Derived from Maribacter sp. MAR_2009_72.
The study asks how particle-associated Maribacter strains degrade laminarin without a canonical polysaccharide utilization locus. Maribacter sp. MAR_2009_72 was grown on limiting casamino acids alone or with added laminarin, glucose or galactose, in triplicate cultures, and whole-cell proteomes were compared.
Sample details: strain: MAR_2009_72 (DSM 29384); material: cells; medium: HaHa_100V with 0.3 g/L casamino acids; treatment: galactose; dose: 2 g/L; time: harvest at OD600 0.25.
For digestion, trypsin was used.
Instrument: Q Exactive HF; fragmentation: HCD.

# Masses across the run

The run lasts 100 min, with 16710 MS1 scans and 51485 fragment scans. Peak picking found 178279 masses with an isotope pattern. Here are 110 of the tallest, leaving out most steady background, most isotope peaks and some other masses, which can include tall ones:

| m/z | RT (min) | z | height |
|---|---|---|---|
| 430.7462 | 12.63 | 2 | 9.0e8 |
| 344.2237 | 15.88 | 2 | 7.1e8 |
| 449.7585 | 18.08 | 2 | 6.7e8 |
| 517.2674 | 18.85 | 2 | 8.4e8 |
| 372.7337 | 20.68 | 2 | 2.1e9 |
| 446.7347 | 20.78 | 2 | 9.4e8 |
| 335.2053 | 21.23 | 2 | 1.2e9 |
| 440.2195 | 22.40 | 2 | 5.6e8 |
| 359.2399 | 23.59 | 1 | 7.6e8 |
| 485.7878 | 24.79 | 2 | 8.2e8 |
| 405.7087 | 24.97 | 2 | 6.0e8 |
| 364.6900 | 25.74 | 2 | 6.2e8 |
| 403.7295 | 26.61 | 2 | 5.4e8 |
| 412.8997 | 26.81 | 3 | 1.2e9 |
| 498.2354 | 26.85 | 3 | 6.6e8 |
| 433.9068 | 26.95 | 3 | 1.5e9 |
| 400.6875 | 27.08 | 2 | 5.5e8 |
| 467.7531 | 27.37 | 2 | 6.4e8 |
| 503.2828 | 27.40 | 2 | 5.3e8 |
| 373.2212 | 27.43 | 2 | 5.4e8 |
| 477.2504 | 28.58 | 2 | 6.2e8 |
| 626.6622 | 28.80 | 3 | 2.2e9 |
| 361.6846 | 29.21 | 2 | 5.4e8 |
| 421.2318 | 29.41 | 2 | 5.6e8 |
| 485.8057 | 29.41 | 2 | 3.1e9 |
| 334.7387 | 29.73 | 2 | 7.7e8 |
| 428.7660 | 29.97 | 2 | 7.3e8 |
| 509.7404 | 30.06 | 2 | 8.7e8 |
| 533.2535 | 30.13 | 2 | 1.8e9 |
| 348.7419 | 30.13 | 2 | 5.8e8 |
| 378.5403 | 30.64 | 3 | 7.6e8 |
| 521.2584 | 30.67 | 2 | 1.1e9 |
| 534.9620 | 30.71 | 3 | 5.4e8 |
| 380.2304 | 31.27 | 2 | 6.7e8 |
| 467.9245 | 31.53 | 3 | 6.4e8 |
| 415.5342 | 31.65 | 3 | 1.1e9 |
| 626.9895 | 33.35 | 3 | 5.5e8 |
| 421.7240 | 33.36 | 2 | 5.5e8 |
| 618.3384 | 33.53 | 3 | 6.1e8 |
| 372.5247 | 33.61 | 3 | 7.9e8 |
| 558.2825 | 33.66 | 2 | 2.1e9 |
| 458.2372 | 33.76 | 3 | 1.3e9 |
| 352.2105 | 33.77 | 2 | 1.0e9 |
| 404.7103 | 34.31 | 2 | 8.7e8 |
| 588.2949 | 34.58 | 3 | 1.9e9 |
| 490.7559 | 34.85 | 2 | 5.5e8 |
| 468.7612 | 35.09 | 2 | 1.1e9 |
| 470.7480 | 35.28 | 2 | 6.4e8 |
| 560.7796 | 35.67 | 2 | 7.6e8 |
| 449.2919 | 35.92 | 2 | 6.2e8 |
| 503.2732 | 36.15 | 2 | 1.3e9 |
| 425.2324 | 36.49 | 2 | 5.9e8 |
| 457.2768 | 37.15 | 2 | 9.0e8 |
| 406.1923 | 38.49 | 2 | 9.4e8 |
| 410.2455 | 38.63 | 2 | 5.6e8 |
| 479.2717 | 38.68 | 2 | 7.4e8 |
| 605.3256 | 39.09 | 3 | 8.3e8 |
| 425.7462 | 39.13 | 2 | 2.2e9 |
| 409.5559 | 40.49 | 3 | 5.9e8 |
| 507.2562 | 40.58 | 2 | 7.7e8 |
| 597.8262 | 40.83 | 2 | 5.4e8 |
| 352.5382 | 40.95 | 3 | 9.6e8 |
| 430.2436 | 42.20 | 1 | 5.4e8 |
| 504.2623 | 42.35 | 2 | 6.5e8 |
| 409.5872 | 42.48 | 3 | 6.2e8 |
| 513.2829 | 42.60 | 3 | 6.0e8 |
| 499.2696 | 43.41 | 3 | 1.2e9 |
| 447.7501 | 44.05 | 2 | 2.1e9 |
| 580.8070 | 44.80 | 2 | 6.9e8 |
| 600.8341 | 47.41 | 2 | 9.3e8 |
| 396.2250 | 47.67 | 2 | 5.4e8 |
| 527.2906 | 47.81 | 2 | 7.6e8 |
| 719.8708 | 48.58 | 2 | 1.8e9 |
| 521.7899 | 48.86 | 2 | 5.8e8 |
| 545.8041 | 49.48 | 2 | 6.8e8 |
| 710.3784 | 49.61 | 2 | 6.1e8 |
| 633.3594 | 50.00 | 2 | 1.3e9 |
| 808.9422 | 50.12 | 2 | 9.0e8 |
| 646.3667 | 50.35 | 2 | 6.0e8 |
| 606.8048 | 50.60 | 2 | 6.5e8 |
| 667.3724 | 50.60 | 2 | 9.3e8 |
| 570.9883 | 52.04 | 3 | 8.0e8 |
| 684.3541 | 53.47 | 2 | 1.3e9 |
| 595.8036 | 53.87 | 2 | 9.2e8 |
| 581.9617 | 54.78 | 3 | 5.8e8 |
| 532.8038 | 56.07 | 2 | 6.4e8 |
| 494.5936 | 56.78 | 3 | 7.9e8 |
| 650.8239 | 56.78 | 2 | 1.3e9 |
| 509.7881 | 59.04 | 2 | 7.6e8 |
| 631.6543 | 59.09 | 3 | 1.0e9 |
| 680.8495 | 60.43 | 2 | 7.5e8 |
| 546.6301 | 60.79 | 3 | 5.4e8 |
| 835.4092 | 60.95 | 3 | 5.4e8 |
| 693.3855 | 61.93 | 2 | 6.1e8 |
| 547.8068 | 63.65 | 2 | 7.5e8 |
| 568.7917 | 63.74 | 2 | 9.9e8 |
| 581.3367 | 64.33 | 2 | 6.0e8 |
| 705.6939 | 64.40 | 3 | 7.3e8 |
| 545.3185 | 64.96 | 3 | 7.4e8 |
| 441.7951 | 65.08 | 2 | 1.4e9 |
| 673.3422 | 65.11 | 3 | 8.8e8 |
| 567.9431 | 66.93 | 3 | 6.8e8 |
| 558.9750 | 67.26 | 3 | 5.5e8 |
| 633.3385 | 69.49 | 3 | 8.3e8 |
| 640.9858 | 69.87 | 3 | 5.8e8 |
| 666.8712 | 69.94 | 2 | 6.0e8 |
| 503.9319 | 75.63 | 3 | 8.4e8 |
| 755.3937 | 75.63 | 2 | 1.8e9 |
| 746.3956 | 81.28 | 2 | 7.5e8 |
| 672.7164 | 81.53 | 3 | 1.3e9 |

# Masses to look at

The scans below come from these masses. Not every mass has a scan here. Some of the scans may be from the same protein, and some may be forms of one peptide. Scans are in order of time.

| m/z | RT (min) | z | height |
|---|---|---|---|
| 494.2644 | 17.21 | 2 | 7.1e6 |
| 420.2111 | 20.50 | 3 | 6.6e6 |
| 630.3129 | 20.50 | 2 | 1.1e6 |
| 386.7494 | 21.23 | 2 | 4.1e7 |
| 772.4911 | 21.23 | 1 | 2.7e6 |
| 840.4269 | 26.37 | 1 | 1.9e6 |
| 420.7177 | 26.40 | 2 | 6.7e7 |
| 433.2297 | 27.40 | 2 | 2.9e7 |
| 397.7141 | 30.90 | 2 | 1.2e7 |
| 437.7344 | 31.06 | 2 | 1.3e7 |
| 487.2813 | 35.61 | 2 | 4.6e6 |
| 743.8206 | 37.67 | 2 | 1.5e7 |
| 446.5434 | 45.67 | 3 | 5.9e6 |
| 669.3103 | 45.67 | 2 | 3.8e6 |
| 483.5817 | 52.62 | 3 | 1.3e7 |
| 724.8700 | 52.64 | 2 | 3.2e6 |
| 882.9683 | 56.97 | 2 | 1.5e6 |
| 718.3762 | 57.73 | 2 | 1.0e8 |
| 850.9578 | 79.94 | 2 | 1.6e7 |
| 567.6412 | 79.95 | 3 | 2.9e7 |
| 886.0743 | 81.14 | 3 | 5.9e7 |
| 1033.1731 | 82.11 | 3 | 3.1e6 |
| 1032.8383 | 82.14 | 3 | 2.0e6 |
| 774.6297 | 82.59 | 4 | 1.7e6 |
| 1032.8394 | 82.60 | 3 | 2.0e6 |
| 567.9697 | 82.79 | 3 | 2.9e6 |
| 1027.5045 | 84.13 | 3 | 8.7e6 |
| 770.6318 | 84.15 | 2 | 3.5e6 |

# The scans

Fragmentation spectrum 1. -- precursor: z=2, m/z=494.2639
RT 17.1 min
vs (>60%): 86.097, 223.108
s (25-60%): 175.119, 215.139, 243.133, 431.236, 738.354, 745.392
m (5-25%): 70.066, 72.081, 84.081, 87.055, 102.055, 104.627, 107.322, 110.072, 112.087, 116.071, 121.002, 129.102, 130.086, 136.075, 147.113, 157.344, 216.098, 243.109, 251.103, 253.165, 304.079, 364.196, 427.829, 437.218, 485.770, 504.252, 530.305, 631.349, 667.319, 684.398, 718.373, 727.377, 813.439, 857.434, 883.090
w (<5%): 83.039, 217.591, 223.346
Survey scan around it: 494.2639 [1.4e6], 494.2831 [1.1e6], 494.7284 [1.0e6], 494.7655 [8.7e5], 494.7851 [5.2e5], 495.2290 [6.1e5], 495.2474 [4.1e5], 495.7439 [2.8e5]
Peak identities: 175.119 is y1, 431.236 is y4, 530.305 is y5, 631.349 is y6, 745.392 is y7, 243.133 is b2, 727.377 is y7-H2O, 364.196 is y7-H2O^2, 215.139 is a2, 216.098 is internal NT, 72.081 is imm(V), 86.097 is imm(L/I), 87.055 is imm(N), 102.055 is imm(E), 112.087 is imm(R-NH3)
Possible peptides:
1) LENTVANAR	highly likely, 90%

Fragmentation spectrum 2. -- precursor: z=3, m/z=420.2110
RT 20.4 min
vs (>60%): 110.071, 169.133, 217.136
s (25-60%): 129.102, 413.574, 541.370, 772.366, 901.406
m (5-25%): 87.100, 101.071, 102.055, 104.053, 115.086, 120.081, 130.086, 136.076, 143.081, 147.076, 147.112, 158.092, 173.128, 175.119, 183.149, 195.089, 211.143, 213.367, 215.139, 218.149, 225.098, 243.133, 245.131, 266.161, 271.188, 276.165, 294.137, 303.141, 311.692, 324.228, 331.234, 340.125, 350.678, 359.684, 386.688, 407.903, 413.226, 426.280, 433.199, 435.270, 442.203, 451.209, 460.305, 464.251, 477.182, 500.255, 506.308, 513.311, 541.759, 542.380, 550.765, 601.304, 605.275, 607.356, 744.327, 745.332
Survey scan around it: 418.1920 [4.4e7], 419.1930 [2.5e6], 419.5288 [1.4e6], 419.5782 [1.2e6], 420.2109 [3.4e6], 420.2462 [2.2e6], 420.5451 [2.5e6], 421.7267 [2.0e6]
Peak identities: 175.119 is y1, 276.165 is y2, 413.226 is y3, 500.255 is y4, 601.304 is y5, 772.366 is y7, 386.688 is y7^2, 901.406 is y8, 451.209 is y8^2, 245.131 is b2, 158.092 is y1-NH3, 442.203 is y8-H2O^2, 217.136 is a2, 102.055 is imm(E), 104.053 is imm(M), 110.071 is imm(H)
Possible peptides:
1) LMIEGNTSHTR	almost certain, 99%
Further peaks fit a co-eluting peptide: HSDHKIPIIAK (3+, m/z 420.25): 147.112 is y1, 218.149 is y2, 225.098 is b2, 331.234 is y3, 340.125 is b3, 477.182 is b4, 541.370 is y5, 605.275 is b5

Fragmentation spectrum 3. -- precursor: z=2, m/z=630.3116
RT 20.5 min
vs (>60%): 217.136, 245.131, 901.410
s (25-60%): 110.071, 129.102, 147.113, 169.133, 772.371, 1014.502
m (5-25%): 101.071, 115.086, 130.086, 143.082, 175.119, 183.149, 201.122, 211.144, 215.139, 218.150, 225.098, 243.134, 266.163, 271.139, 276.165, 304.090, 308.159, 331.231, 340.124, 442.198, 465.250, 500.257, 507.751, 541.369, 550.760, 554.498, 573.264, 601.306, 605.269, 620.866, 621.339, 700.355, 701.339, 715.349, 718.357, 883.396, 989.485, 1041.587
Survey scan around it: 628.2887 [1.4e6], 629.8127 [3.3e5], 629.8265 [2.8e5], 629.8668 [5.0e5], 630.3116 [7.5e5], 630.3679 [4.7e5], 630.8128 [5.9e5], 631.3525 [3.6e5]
Peak identities: 175.119 is y1, 276.165 is y2, 500.257 is y4, 601.306 is y5, 715.349 is y6, 772.371 is y7, 901.410 is y8, 1014.502 is y9, 507.751 is y9^2, 573.264 is y10^2, 245.131 is b2, 883.396 is y8-H2O, 442.198 is y8-H2O^2, 217.136 is a2, 215.139 is internal IE-CO, 225.098 is internal SH, 243.134 is internal IE, 110.071 is imm(H)
Possible peptides:
1) LMIEGNTSHTR at M+1	almost certain, 99%

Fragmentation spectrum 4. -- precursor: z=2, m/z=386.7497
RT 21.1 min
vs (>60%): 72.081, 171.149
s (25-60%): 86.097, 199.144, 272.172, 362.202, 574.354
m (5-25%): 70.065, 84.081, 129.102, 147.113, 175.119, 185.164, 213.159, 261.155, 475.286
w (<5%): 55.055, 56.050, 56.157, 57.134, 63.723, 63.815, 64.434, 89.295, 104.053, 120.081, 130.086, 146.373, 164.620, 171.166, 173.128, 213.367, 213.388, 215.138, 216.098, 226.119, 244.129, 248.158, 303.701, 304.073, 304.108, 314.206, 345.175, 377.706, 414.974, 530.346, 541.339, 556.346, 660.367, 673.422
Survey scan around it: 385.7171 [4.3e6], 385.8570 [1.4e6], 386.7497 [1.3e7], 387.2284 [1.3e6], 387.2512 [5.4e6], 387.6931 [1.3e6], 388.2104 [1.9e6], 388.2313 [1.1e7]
Peak identities: 147.113 is y1, 261.155 is y2, 362.202 is y3, 475.286 is y4, 574.354 is y5, 673.422 is y6, 199.144 is b2, 129.102 is y1-H2O, 130.086 is y1-NH3, 244.129 is y2-NH3, 345.175 is y3-NH3, 556.346 is y5-H2O, 171.149 is a2, 185.164 is internal VL-CO, 213.159 is internal VL, 215.138 is internal LT, 216.098 is internal TN, 314.206 is internal VLT, 72.081 is imm(V), 84.081 is imm(K-NH3), 86.097 is imm(L/I)
Possible peptides:
1) VVVLTNK	almost certain, 99%
Source protein: Methionine--tRNA ligase (metG, A0ABY0UV71, Maribacter dokdonensis)

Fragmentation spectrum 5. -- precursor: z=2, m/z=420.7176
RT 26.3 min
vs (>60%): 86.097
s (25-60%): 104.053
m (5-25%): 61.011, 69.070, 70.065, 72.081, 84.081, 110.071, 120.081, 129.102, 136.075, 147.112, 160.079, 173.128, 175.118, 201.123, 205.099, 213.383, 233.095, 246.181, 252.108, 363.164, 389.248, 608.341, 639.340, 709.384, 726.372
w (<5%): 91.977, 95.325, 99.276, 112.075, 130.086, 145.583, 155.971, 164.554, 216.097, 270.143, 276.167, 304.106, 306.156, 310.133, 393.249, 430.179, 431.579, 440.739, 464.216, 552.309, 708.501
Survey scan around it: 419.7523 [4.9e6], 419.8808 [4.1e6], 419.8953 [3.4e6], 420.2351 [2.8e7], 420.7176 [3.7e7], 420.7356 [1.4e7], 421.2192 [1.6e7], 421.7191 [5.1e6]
Peak identities: 147.112 is y1, 246.181 is y2, 393.249 is y3, 608.341 is y5, 709.384 is y6, 233.095 is b2, 129.102 is y1-H2O, 130.086 is y1-NH3, 430.179 is b4-H2O, 205.099 is a2, 363.164 is internal TNF, 464.216 is internal TTNF, 72.081 is imm(V), 84.081 is imm(K-NH3), 104.053 is imm(M), 120.081 is imm(F)
Possible peptides:
1) MTTNFVK	almost certain, 99%

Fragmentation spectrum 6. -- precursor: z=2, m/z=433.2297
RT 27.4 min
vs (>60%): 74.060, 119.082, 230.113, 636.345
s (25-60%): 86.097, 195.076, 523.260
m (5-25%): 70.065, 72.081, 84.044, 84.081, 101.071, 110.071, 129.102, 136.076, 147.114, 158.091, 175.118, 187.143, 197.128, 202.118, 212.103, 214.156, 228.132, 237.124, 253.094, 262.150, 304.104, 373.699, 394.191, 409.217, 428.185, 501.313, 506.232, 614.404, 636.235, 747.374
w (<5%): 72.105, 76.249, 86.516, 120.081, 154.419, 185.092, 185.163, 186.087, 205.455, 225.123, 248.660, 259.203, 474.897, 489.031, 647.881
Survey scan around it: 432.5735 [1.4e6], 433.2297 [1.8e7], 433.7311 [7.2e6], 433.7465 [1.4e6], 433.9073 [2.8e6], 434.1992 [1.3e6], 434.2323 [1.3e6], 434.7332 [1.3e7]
Peak identities: 175.118 is y1, 262.150 is y2, 409.217 is y3, 523.260 is y4, 636.345 is y5, 230.113 is b2, 158.091 is y1-NH3, 506.232 is y4-NH3, 747.374 is y6-NH3, 373.699 is y6-H2O^2, 212.103 is b2-H2O, 74.060 is a1, 202.118 is a2, 228.132 is internal IN, 84.044 is imm(Q-NH3), 86.097 is imm(L/I), 101.071 is imm(Q), 120.081 is imm(F)
Possible peptides:
1) TQINFSR	almost certain, 99%

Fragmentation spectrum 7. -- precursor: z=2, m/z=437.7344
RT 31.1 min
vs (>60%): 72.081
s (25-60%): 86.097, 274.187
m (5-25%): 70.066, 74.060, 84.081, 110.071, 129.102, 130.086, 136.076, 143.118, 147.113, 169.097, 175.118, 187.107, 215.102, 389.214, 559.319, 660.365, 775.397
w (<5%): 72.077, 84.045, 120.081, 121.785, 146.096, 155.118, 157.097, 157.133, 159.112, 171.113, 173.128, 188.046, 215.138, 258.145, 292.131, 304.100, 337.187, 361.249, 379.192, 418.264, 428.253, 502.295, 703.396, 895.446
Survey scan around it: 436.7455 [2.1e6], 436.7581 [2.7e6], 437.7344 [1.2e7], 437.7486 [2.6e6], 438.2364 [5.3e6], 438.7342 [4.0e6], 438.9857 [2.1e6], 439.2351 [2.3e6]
Peak identities: 175.118 is y1, 274.187 is y2, 389.214 is y3, 502.295 is y4, 559.319 is y5, 660.365 is y6, 775.397 is y7, 215.102 is b2, 379.192 is y7-H2O^2, 187.107 is a2, 143.118 is internal GL-CO, 171.113 is internal GL, 72.081 is imm(V), 74.060 is imm(T), 86.097 is imm(L/I)
Possible peptides:
1) VDTGLDVR	almost certain, 99%
Source protein: Methionine--tRNA ligase (metG, A0ABY0UV71, Maribacter dokdonensis)

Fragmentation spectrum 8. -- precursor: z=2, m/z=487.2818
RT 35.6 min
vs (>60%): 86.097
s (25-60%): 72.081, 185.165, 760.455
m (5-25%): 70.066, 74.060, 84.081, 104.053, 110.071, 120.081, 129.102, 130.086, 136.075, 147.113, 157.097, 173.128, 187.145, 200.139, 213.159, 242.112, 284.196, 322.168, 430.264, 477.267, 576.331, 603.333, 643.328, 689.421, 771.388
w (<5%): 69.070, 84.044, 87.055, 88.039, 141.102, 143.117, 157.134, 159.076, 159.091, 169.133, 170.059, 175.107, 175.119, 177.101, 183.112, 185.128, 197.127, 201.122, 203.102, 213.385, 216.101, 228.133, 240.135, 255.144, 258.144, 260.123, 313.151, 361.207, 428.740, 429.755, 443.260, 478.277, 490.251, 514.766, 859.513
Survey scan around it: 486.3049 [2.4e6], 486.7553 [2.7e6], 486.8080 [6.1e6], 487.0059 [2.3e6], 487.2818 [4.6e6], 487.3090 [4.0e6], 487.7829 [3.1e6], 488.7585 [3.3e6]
Peak identities: 147.113 is y1, 361.207 is y3, 490.251 is y4, 603.333 is y5, 157.097 is b2, 258.144 is b3, 130.086 is y1-NH3, 428.740 is y8-H2O^2, 240.135 is b3-H2O, 129.102 is a2, 478.277 is precursor-H2O^2, 72.081 is imm(V), 74.060 is imm(T), 84.044 is imm(E-H2O), 84.081 is imm(K-NH3), 86.097 is imm(L/I)
Possible peptides:
1) VGTIIEAE[Methyl]K	more likely than not, 70%
Source protein: Methionine--tRNA ligase (metG, A0ABY0UV71, Maribacter dokdonensis), if the peptide is right

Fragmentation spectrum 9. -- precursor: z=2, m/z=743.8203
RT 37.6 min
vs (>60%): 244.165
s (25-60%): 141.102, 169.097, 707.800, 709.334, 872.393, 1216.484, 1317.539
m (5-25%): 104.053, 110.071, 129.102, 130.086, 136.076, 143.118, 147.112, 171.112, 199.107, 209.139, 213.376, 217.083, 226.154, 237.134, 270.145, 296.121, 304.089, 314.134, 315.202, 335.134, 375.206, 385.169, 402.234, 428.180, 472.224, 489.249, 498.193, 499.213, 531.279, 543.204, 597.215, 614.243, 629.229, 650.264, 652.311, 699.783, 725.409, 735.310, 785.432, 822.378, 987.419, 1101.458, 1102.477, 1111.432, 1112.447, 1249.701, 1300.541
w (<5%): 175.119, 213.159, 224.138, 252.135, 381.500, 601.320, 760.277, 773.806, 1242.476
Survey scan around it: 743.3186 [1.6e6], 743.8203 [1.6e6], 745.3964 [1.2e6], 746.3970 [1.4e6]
Peak identities: 147.112 is y1, 244.165 is y2, 375.206 is y3, 489.249 is y4, 652.311 is y5, 709.334 is y6, 872.393 is y7, 987.419 is y8, 1101.458 is y9, 1216.484 is y10, 1317.539 is y11, 707.800 is y12^2, 169.097 is b2, 270.145 is b3, 385.169 is b4, 499.213 is b5, 614.243 is b6, 1111.432 is b10, 1242.476 is b11, 129.102 is y1-H2O, 130.086 is y1-NH3, 226.154 is y2-H2O, 472.224 is y4-NH3, 650.264 is y11-H2O^2, 252.135 is b3-H2O, 597.215 is b6-NH3, 760.277 is b7-NH3, 141.102 is a2, 171.112 is internal PT-CO, 199.107 is internal PT, 217.083 is internal TD, 296.121 is internal PTD-H2O, 314.134 is internal PTD, 335.134 is internal GYN, 428.180 is internal PTDN, 543.204 is internal PTDND, 104.053 is imm(M), 136.076 is imm(Y)
Possible peptides:
1) APTDNDYGYNMPK at M+1	almost certain, 99%

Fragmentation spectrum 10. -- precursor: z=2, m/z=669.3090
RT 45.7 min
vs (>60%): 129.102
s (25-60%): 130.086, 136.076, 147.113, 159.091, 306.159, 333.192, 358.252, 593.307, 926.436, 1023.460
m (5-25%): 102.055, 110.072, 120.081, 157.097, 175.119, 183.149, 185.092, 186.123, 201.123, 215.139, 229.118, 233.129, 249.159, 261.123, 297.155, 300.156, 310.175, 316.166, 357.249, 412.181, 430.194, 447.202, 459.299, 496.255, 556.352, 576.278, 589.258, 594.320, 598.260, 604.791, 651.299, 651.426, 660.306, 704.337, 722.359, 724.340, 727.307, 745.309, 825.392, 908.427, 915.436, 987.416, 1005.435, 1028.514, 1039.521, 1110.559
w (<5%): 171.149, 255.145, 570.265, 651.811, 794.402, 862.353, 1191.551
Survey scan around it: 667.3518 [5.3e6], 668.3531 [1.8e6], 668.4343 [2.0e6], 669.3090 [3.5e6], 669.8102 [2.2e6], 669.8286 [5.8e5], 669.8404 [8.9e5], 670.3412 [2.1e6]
Peak identities: 147.113 is y1, 333.192 is y2, 496.255 is y3, 593.307 is y4, 722.359 is y5, 908.427 is y6, 1023.460 is y7, 576.278 is y8^2, 604.791 is y9^2, 430.194 is b4, 745.309 is b6, 1005.435 is b8, 129.102 is y1-H2O, 130.086 is y1-NH3, 316.166 is y2-NH3, 704.337 is y5-H2O, 1191.551 is y9-NH3, 297.155 is b3-H2O, 412.181 is b4-H2O, 598.260 is b5-H2O, 727.307 is b6-H2O, 987.416 is b8-H2O, 102.055 is a1, 660.306 is precursor-H2O^2, 186.123 is internal GK, 233.129 is internal PY-CO, 261.123 is internal PY, 447.202 is internal PYW, 136.076 is imm(Y), 159.091 is imm(W)
Possible peptides:
1) EGKDWEPYWK	almost certain, 99%
Source protein: Methionine--tRNA ligase (metG, A0ABY0UV71, Maribacter dokdonensis)

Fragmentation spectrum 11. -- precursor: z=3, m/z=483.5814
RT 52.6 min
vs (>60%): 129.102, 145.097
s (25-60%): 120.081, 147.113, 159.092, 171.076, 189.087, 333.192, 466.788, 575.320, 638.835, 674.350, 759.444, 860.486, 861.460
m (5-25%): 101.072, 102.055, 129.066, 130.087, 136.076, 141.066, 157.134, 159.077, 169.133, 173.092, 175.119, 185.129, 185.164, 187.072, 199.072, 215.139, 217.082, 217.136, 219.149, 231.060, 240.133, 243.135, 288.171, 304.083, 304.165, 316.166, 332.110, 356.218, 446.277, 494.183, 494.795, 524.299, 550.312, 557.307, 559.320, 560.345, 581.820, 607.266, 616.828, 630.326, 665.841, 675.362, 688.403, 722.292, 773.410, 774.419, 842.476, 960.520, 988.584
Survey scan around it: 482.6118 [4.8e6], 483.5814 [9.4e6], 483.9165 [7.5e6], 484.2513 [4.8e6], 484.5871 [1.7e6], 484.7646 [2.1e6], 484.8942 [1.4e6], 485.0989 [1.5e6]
Peak identities: 147.113 is y1, 333.192 is y2, 446.277 is y3, 575.320 is y4, 688.403 is y5, 759.444 is y6, 860.486 is y7, 988.584 is y8, 494.795 is y8^2, 559.320 is y9^2, 616.828 is y10^2, 674.350 is y11^2, 217.082 is b2, 332.110 is b3, 129.102 is y1-H2O, 130.087 is y1-NH3, 316.166 is y2-NH3, 557.307 is y4-H2O, 842.476 is y7-H2O, 550.312 is y9-H2O^2, 199.072 is b2-H2O, 189.087 is a2, 356.218 is internal LEL, 102.055 is imm(E), 159.092 is imm(W)
Possible peptides:
1) TDDEKTALELWK	almost certain, 99%

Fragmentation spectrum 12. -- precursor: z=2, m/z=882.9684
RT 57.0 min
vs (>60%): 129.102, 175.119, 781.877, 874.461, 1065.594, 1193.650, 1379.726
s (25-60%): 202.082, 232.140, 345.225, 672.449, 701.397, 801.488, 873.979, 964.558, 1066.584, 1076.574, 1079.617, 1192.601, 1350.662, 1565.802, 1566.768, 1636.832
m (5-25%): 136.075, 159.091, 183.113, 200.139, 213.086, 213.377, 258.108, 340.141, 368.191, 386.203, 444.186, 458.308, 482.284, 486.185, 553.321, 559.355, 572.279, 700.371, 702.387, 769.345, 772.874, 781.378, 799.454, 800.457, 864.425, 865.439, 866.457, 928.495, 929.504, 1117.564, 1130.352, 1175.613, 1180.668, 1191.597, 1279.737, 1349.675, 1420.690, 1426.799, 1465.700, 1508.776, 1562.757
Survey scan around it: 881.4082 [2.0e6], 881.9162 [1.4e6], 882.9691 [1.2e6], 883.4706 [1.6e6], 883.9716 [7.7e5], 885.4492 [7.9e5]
Peak identities: 175.119 is y1, 232.140 is y2, 345.225 is y3, 458.308 is y4, 559.355 is y5, 672.449 is y6, 801.488 is y7, 1065.594 is y9, 1193.650 is y10, 1379.726 is y11, 1508.776 is y12, 1565.802 is y13, 1636.832 is y14, 200.139 is b2, 386.203 is b4, 572.279 is b5, 183.113 is b2-NH3, 368.191 is b4-H2O, 874.461 is precursor-NH3^2, 258.108 is internal AGE, 444.186 is internal EWQ, 136.075 is imm(Y), 159.091 is imm(W)
Possible peptides:
1) KAGEWQTYEITLIGR	almost certain, 99%
Further peaks fit a co-eluting peptide: SNPDGTDFEVFAHGLR (2+, m/z 881.41): 202.082 is b2, 482.284 is y4, 553.321 is y5, 799.454 is y7, 928.495 is y8

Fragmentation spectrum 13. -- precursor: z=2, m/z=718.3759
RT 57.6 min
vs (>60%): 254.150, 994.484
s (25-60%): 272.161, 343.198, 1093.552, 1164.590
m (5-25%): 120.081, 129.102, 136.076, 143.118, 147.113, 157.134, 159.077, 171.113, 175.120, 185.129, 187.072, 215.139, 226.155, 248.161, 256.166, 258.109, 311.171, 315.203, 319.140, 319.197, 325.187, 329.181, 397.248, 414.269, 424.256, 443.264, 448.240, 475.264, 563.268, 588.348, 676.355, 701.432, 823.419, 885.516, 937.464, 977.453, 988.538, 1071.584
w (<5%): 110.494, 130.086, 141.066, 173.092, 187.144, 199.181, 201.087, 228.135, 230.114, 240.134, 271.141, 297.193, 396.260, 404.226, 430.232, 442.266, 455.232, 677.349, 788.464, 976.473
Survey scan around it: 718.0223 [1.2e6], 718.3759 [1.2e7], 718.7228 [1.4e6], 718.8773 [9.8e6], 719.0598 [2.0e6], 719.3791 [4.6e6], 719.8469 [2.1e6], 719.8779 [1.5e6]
Peak identities: 147.113 is y1, 248.161 is y2, 319.197 is y3, 448.240 is y4, 563.268 is y5, 676.355 is y6, 823.419 is y7, 937.464 is y8, 994.484 is y9, 1093.552 is y10, 1164.590 is y11, 159.077 is b2, 272.161 is b3, 343.198 is b4, 442.266 is b5, 129.102 is y1-H2O, 130.086 is y1-NH3, 430.232 is y4-H2O, 976.473 is y9-H2O, 977.453 is y9-NH3, 141.066 is b2-H2O, 254.150 is b3-H2O, 325.187 is b4-H2O, 424.256 is b5-H2O, 315.203 is a4, 414.269 is a5, 143.118 is internal AV-CO, 157.134 is internal IA-CO, 171.113 is internal AV, 173.092 is internal AT, 185.129 is internal IA, 187.144 is internal TI-CO, 201.087 is internal EA, 215.139 is internal TI, 228.135 is internal AVG, 271.141 is internal VGN, 319.140 is internal GNF, 120.081 is imm(F)
Possible peptides:
1) GTIAVGNFIDEATK	almost certain, 99%

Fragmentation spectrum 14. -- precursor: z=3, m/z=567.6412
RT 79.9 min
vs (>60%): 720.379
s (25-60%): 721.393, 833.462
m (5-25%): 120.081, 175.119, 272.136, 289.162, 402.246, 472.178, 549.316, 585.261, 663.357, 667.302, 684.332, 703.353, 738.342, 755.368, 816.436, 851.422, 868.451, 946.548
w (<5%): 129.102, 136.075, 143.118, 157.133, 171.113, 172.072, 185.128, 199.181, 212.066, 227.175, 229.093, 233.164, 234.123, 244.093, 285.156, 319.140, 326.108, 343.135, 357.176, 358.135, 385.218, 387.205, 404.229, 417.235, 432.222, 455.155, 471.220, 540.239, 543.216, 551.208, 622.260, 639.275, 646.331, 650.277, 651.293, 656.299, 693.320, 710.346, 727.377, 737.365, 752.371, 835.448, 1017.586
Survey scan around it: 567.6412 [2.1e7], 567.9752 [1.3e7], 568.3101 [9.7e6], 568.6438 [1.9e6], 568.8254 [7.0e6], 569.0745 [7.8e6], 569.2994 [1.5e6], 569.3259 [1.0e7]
Peak identities: 175.119 is y1, 289.162 is y2, 402.246 is y3, 549.316 is y4, 663.357 is y5, 720.379 is y6, 833.462 is y7, 417.235 is y7^2, 946.548 is y8, 1017.586 is y9, 229.093 is b2, 343.135 is b3, 472.178 is b4, 585.261 is b5, 684.332 is b6, 755.368 is b7, 868.451 is b8, 272.136 is y2-NH3, 385.218 is y3-NH3, 646.331 is y5-NH3, 703.353 is y6-NH3, 816.436 is y7-NH3, 212.066 is b2-NH3, 326.108 is b3-NH3, 455.155 is b4-NH3, 667.302 is b6-NH3, 737.365 is b7-H2O, 738.342 is b7-NH3, 851.422 is b8-NH3, 727.377 is a7, 143.118 is internal VA-CO, 157.133 is internal AI-CO, 171.113 is internal VA, 172.072 is internal GN, 185.128 is internal AI, 199.181 is internal IL-CO, 227.175 is internal IL, 244.093 is internal NE, 285.156 is internal LGN, 319.140 is internal GNF, 357.176 is internal NEL, 358.135 is internal NNE, 432.222 is internal LGNF, 471.220 is internal NNEL, 120.081 is imm(F)
Possible peptides:
1) NNNELVAILGNFINR	almost certain, 99%
Source protein: Methionine--tRNA ligase (metG, A0ABY0UV71, Maribacter dokdonensis)

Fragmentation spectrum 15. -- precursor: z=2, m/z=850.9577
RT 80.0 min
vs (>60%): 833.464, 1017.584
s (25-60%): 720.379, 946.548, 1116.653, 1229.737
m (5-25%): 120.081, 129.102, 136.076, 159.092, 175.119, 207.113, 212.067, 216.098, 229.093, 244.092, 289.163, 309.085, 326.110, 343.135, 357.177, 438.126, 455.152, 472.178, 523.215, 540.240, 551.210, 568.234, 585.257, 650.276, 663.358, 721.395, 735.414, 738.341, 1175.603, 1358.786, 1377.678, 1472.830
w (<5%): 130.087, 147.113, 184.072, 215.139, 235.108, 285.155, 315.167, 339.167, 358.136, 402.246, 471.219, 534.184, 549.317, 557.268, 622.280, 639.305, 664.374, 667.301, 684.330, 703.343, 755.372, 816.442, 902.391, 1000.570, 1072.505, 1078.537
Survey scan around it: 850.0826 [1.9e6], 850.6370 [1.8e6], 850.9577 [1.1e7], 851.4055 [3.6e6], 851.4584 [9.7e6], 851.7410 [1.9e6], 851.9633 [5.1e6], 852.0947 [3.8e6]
The same neutral mass as scan 14, at another charge and at about the same time. The peaks in common include scan 14's y2, y3, y4, y5, y6, y7, y8 and y9.
Peak identities: 175.119 is y1, 289.163 is y2, 402.246 is y3, 549.317 is y4, 663.358 is y5, 720.379 is y6, 833.464 is y7, 946.548 is y8, 1017.584 is y9, 1116.653 is y10, 1229.737 is y11, 1358.786 is y12, 1472.830 is y13, 229.093 is b2, 343.135 is b3, 472.178 is b4, 684.330 is b6, 755.372 is b7, 816.442 is y7-NH3, 212.067 is b2-NH3, 326.110 is b3-NH3, 455.152 is b4-NH3, 568.234 is b5-NH3, 667.301 is b6-NH3, 738.341 is b7-NH3, 216.098 is internal NE-CO, 244.092 is internal NE, 285.155 is internal LGN, 339.167 is internal NEL-H2O, 357.177 is internal NEL, 358.136 is internal NNE, 471.219 is internal NNEL, 120.081 is imm(F)
Possible peptides:
1) NNNELVAILGNFINR	almost certain, 99%
Source protein: Methionine--tRNA ligase (metG, A0ABY0UV71, Maribacter dokdonensis)

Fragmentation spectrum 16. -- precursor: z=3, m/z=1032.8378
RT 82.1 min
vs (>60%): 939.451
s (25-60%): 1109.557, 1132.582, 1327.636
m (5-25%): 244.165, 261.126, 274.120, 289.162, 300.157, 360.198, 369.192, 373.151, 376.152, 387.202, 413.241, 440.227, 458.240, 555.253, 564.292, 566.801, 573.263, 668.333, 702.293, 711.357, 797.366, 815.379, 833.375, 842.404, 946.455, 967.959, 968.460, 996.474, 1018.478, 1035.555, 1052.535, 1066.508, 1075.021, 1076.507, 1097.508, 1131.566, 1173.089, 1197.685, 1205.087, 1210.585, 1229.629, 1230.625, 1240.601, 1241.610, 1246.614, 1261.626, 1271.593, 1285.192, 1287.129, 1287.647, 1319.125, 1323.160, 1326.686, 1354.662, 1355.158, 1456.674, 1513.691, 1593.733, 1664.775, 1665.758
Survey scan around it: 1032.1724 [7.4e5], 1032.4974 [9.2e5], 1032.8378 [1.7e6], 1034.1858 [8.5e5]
Peak identities: 289.162 is y3, 360.198 is y4, 564.292 is y6, 711.357 is y7, 842.404 is y8, 939.451 is y9, 1052.535 is y10, 1109.557 is y11, 1240.601 is y12, 1327.636 is y13, 1456.674 is y14, 1593.733 is y15, 797.366 is y15^2, 1664.775 is y16, 967.959 is y19^2, 1018.478 is y20^2, 1075.021 is y21^2, 1131.566 is y22^2, 1205.087 is y23^2, 1261.626 is y24^2, 1319.125 is y25^2, 1354.662 is y26^2, 387.202 is b3, 458.240 is b4, 573.263 is b5, 833.375 is b7, 1066.508 is y21-NH3^2, 1173.089 is y23-CH4SO^2, 1229.629 is y24-CH4SO^2, 1287.129 is y25-CH4SO^2, 369.192 is b3-H2O, 440.227 is b4-H2O, 555.253 is b5-H2O, 668.333 is b6-H2O, 815.379 is b7-H2O, 261.126 is internal LM[Oxidation], 274.120 is internal SW, 300.157 is internal ADL, 373.151 is internal WAD, 376.152 is internal DLM[Oxidation], 968.460 is y19^2 iso1, 1241.610 is y12 iso1, 1355.158 is y26^2 iso1
Possible peptides:
1) LSWADLM[Oxidation]ILTGNVAHESMGLPMFGFAGGR at M+2	almost certain, 99%

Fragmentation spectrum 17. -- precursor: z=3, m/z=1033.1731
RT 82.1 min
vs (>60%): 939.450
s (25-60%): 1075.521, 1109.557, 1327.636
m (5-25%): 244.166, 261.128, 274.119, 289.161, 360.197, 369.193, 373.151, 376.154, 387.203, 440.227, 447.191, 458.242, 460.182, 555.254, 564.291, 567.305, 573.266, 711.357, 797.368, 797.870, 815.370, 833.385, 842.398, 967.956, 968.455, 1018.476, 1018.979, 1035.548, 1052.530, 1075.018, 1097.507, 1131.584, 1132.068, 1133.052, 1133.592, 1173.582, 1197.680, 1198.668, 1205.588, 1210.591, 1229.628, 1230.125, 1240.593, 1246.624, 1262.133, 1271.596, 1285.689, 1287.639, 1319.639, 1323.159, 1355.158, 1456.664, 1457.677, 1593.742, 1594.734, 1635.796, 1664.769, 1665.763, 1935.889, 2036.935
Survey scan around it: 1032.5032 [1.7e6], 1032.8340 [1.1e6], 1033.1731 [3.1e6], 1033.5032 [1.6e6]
Peak identities: 289.161 is y3, 360.197 is y4, 564.291 is y6, 711.357 is y7, 842.398 is y8, 939.450 is y9, 1052.530 is y10, 1109.557 is y11, 1240.593 is y12, 1327.636 is y13, 1456.664 is y14, 1593.742 is y15, 797.368 is y15^2, 1664.769 is y16, 1935.889 is y19, 968.455 is y19^2, 2036.935 is y20, 1018.979 is y20^2, 1075.521 is y21^2, 1132.068 is y22^2, 1205.588 is y23^2, 1262.133 is y24^2, 1319.639 is y25^2, 1355.158 is y26^2, 387.203 is b3, 458.242 is b4, 573.266 is b5, 833.385 is b7, 1173.582 is y23-CH4SO^2, 369.193 is b3-H2O, 440.227 is b4-H2O, 555.254 is b5-H2O, 815.370 is b7-H2O, 261.128 is internal LM[Oxidation], 274.119 is internal SW, 373.151 is internal WAD, 376.154 is internal DLM[Oxidation], 447.191 is internal ADLM[Oxidation], 460.182 is internal SWAD, 797.870 is y15^2 iso1, 1457.677 is y14 iso1, 1594.734 is y15 iso1, 1665.763 is y16 iso1
Possible peptides:
1) LSWADLM[Oxidation]ILTGN[Deamidated]VAHESMGLPMFGFAGGR at M+2	highly likely, 85%
2) LSWADLM[Oxidation]ILTGNVAHESMGLPMFGFAGGR at M+3	less likely, 5%
Either deamidation, or the instrument picked a heavier isotope.

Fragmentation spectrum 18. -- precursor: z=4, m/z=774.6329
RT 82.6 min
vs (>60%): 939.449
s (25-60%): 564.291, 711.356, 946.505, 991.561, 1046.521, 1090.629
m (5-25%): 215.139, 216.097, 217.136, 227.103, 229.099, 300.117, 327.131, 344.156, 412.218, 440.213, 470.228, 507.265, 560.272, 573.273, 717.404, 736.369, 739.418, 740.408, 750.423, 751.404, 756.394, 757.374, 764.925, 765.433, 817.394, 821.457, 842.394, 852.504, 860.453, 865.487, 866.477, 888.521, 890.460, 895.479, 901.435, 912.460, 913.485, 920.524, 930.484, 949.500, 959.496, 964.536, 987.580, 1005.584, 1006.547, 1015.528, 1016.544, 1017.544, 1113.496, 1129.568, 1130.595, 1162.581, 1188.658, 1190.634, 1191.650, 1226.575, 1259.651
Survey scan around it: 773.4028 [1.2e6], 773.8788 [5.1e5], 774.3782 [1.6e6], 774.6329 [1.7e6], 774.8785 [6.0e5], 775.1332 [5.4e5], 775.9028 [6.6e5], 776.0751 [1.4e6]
Peak identities: 507.265 is y5, 564.291 is y6, 711.356 is y7, 842.394 is y8, 939.449 is y9, 470.228 is y9^2, 573.273 is b5, 817.394 is b7, 930.484 is b8, 912.460 is b8-H2O
Possible peptides:
1) LSWADLMILTGNVAHESM[Oxidation]GLPMFGFAGGR at M+1	highly likely, 85%

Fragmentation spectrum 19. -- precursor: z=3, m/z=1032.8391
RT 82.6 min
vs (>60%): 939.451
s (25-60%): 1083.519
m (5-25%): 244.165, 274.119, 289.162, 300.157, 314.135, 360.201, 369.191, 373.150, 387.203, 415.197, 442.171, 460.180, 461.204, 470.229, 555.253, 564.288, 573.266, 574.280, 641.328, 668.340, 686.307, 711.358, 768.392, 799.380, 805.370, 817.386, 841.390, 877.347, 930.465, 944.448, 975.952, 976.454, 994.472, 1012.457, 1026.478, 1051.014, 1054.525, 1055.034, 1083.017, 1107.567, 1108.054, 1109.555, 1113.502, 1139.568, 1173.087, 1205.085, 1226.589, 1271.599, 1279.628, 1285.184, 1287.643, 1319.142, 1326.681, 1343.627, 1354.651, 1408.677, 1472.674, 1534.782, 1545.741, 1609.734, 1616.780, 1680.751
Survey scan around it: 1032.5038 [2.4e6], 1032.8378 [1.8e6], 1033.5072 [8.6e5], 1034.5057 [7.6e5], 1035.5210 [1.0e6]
Peak identities: 289.162 is y3, 360.201 is y4, 564.288 is y6, 711.358 is y7, 939.451 is y9, 470.229 is y9^2, 1109.555 is y11, 1343.627 is y13, 1472.674 is y14, 1609.734 is y15, 805.370 is y15^2, 1680.751 is y16, 975.952 is y19^2, 1026.478 is y20^2, 1083.017 is y21^2, 1139.568 is y22^2, 1205.085 is y23^2, 1319.142 is y25^2, 1354.651 is y26^2, 994.472 is y28^3, 387.203 is b3, 573.266 is b5, 817.386 is b7, 930.465 is b8, 1279.628 is y13-CH4SO, 1408.677 is y14-CH4SO, 1051.014 is y21-CH4SO^2, 1107.567 is y22-CH4SO^2, 1173.087 is y23-CH4SO^2, 369.191 is b3-H2O, 555.253 is b5-H2O, 668.340 is b6-H2O, 799.380 is b7-H2O, 274.119 is internal SW, 300.157 is internal ADL, 373.150 is internal WAD, 460.180 is internal SWAD, 976.454 is y19^2 iso1, 1083.519 is y21^2 iso1
Possible peptides:
1) LSWADLMILTGNVAHESM[Oxidation]GLPMFGFAGGR at M+2	almost certain, 99%

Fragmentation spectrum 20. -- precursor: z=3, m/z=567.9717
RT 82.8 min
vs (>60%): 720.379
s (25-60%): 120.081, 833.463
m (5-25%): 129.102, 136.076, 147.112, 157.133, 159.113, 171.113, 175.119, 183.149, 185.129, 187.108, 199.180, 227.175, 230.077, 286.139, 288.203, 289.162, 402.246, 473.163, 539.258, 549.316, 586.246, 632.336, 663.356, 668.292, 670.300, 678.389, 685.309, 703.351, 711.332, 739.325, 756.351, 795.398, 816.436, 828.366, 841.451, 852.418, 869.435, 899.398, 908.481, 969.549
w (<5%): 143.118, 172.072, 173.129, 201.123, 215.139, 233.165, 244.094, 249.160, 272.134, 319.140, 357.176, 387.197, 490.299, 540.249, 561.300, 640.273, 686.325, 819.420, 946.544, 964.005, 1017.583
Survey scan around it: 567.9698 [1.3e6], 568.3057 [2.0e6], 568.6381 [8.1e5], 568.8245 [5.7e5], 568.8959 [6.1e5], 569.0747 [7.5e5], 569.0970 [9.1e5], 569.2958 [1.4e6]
Relative to scan 14, the neutral mass is about 0.99 Da heavier. The peaks in common include scan 14's y2, y3, y4, y5, y6, y7, y8 and y9. Shifted by that mass: scan 14's b4 to 473.163, b5 to 586.246, b6 to 685.309, b7 to 756.351, b8 to 869.435.
Peak identities: 175.119 is y1, 289.162 is y2, 402.246 is y3, 549.316 is y4, 663.356 is y5, 720.379 is y6, 833.463 is y7, 946.544 is y8, 1017.583 is y9, 230.077 is b2, 473.163 is b4, 586.246 is b5, 685.309 is b6, 756.351 is b7, 869.435 is b8, 272.134 is y2-NH3, 703.351 is y6-NH3, 816.436 is y7-NH3, 668.292 is b6-NH3, 739.325 is b7-NH3, 143.118 is internal VA-CO, 157.133 is internal AI-CO, 171.113 is internal VA, 172.072 is internal GN, 185.129 is internal AI, 199.180 is internal IL-CO, 227.175 is internal IL, 244.094 is internal NE, 319.140 is internal GNF, 357.176 is internal NEL, 120.081 is imm(F)
Possible peptides:
1) NN[Deamidated]NELVAILGNFINR	highly likely, 85%
2) N[Deamidated]NNELVAILGNFINR	less likely, 10%
The peaks do not settle the modification site.
Source protein: Methionine--tRNA ligase (metG, A0ABY0UV71, Maribacter dokdonensis)

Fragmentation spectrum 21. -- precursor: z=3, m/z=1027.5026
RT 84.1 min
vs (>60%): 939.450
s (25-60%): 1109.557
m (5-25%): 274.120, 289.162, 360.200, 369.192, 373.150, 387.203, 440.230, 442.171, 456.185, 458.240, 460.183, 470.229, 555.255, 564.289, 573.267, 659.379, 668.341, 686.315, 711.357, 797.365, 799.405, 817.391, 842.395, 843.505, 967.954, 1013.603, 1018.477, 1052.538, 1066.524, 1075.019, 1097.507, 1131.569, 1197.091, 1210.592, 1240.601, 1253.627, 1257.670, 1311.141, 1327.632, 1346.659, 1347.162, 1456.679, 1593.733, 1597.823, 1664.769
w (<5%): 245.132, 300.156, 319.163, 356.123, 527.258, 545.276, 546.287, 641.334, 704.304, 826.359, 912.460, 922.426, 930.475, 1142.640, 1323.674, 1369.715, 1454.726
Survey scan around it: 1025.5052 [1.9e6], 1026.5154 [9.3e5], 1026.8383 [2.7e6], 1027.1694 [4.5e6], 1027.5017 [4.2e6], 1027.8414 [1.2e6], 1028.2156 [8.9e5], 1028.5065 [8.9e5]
Peak identities: 289.162 is y3, 360.200 is y4, 564.289 is y6, 711.357 is y7, 842.395 is y8, 939.450 is y9, 470.229 is y9^2, 1052.538 is y10, 1109.557 is y11, 1240.601 is y12, 1327.632 is y13, 1456.679 is y14, 1593.733 is y15, 797.365 is y15^2, 1664.769 is y16, 967.954 is y19^2, 1018.477 is y20^2, 1075.019 is y21^2, 1131.569 is y22^2, 1197.091 is y23^2, 1253.627 is y24^2, 1311.141 is y25^2, 1346.659 is y26^2, 387.203 is b3, 458.240 is b4, 573.267 is b5, 817.391 is b7, 930.475 is b8, 922.426 is y9-NH3, 369.192 is b3-H2O, 440.230 is b4-H2O, 555.255 is b5-H2O, 668.341 is b6-H2O, 912.460 is b8-H2O, 545.276 is a5, 245.132 is internal LM, 274.120 is internal SW, 300.156 is internal ADL, 373.150 is internal WAD, 460.183 is internal SWAD, 1347.162 is y26^2 iso1
Possible peptides:
1) LSWADLMILTGNVAHESMGLPMFGFAGGR at M+2	almost certain, 99%

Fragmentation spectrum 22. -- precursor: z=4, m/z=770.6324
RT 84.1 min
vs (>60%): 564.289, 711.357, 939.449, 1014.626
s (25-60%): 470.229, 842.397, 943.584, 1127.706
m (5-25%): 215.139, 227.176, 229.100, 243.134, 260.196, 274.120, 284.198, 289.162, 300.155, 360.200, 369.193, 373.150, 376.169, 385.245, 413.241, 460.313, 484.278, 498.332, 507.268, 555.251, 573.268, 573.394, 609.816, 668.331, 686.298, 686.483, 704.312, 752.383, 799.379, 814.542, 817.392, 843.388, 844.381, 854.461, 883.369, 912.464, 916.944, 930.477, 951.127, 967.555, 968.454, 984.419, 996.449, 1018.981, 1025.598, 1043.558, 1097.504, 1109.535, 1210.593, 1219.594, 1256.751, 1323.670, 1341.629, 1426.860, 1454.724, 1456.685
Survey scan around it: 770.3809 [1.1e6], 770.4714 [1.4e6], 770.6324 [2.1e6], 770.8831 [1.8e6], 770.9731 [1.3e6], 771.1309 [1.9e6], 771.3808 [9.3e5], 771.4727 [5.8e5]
Peak identities: 289.162 is y3, 360.200 is y4, 507.268 is y5, 564.289 is y6, 711.357 is y7, 842.397 is y8, 939.449 is y9, 470.229 is y9^2, 1456.685 is y14, 573.268 is b5, 817.392 is b7, 930.477 is b8, 1043.558 is b9, 369.193 is b3-H2O, 555.251 is b5-H2O, 799.379 is b7-H2O, 912.464 is b8-H2O, 215.139 is internal LT, 227.176 is internal IL, 229.100 is internal PM, 274.120 is internal SW, 300.155 is internal ADL, 373.150 is internal WAD, 376.169 is internal PMF, 385.245 is internal ILTG
Possible peptides:
1) LSWADLMILTGNVAHESMGLPMFGFAGGR at M+1	about even, 60%
2) LSWADLMILTGN[Deamidated]VAHESMGLPMFGFAGGR	less likely, 30%
Either deamidation, or the instrument picked a heavier isotope.

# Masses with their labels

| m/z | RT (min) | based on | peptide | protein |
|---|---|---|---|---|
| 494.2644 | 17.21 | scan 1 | LENTVANAR | - |
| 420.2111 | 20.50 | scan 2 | LMIEGNTSHTR | - |
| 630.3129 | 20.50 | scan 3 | LMIEGNTSHTR at M+1 | - |
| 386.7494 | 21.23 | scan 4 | VVVLTNK | metG |
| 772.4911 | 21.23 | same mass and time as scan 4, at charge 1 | VVVLTNK | metG |
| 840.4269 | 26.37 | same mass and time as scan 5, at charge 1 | MTTNFVK | - |
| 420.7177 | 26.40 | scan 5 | MTTNFVK | - |
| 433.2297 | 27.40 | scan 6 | TQINFSR | - |
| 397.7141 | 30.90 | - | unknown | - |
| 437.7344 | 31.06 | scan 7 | VDTGLDVR | metG |
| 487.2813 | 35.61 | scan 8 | VGTIIEAE[Methyl]K (uncertain) | metG, if the peptide is right |
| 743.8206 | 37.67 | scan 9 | APTDNDYGYNMPK at M+1 | - |
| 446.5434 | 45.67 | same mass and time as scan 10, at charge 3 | EGKDWEPYWK | metG |
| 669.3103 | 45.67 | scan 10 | EGKDWEPYWK | metG |
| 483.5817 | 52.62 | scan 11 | TDDEKTALELWK | - |
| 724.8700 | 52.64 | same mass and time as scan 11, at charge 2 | TDDEKTALELWK | - |
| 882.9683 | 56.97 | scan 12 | KAGEWQTYEITLIGR | - |
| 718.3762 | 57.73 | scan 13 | GTIAVGNFIDEATK | - |
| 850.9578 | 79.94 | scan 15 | NNNELVAILGNFINR | metG |
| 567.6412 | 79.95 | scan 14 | NNNELVAILGNFINR | metG |
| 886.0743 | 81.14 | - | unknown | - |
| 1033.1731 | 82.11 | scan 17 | LSWADLM[Oxidation]ILTGN[Deamidated]VAHESMGLPMFGFAGGR at M+2 | - |
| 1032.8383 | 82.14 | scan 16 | LSWADLM[Oxidation]ILTGNVAHESMGLPMFGFAGGR at M+2 | - |
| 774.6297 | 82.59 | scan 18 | LSWADLMILTGNVAHESM[Oxidation]GLPMFGFAGGR at M+1 | - |
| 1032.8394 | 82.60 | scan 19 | LSWADLMILTGNVAHESM[Oxidation]GLPMFGFAGGR at M+2 | - |
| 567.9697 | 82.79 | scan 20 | NN[Deamidated]NELVAILGNFINR (site uncertain) | metG |
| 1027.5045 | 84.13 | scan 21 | LSWADLMILTGNVAHESMGLPMFGFAGGR at M+2 | - |
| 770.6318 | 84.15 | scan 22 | LSWADLMILTGNVAHESMGLPMFGFAGGR at M+1 (uncertain) | - |

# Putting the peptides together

- Scans 4, 7, 10, 14, 15 and 20: 4 peptides of Methionine--tRNA ligase (metG, A0ABY0UV71, Maribacter dokdonensis). These scans cover residues 279-288, 388-409 and 621-628 of its 695 residues. Scan 8 may belong here too.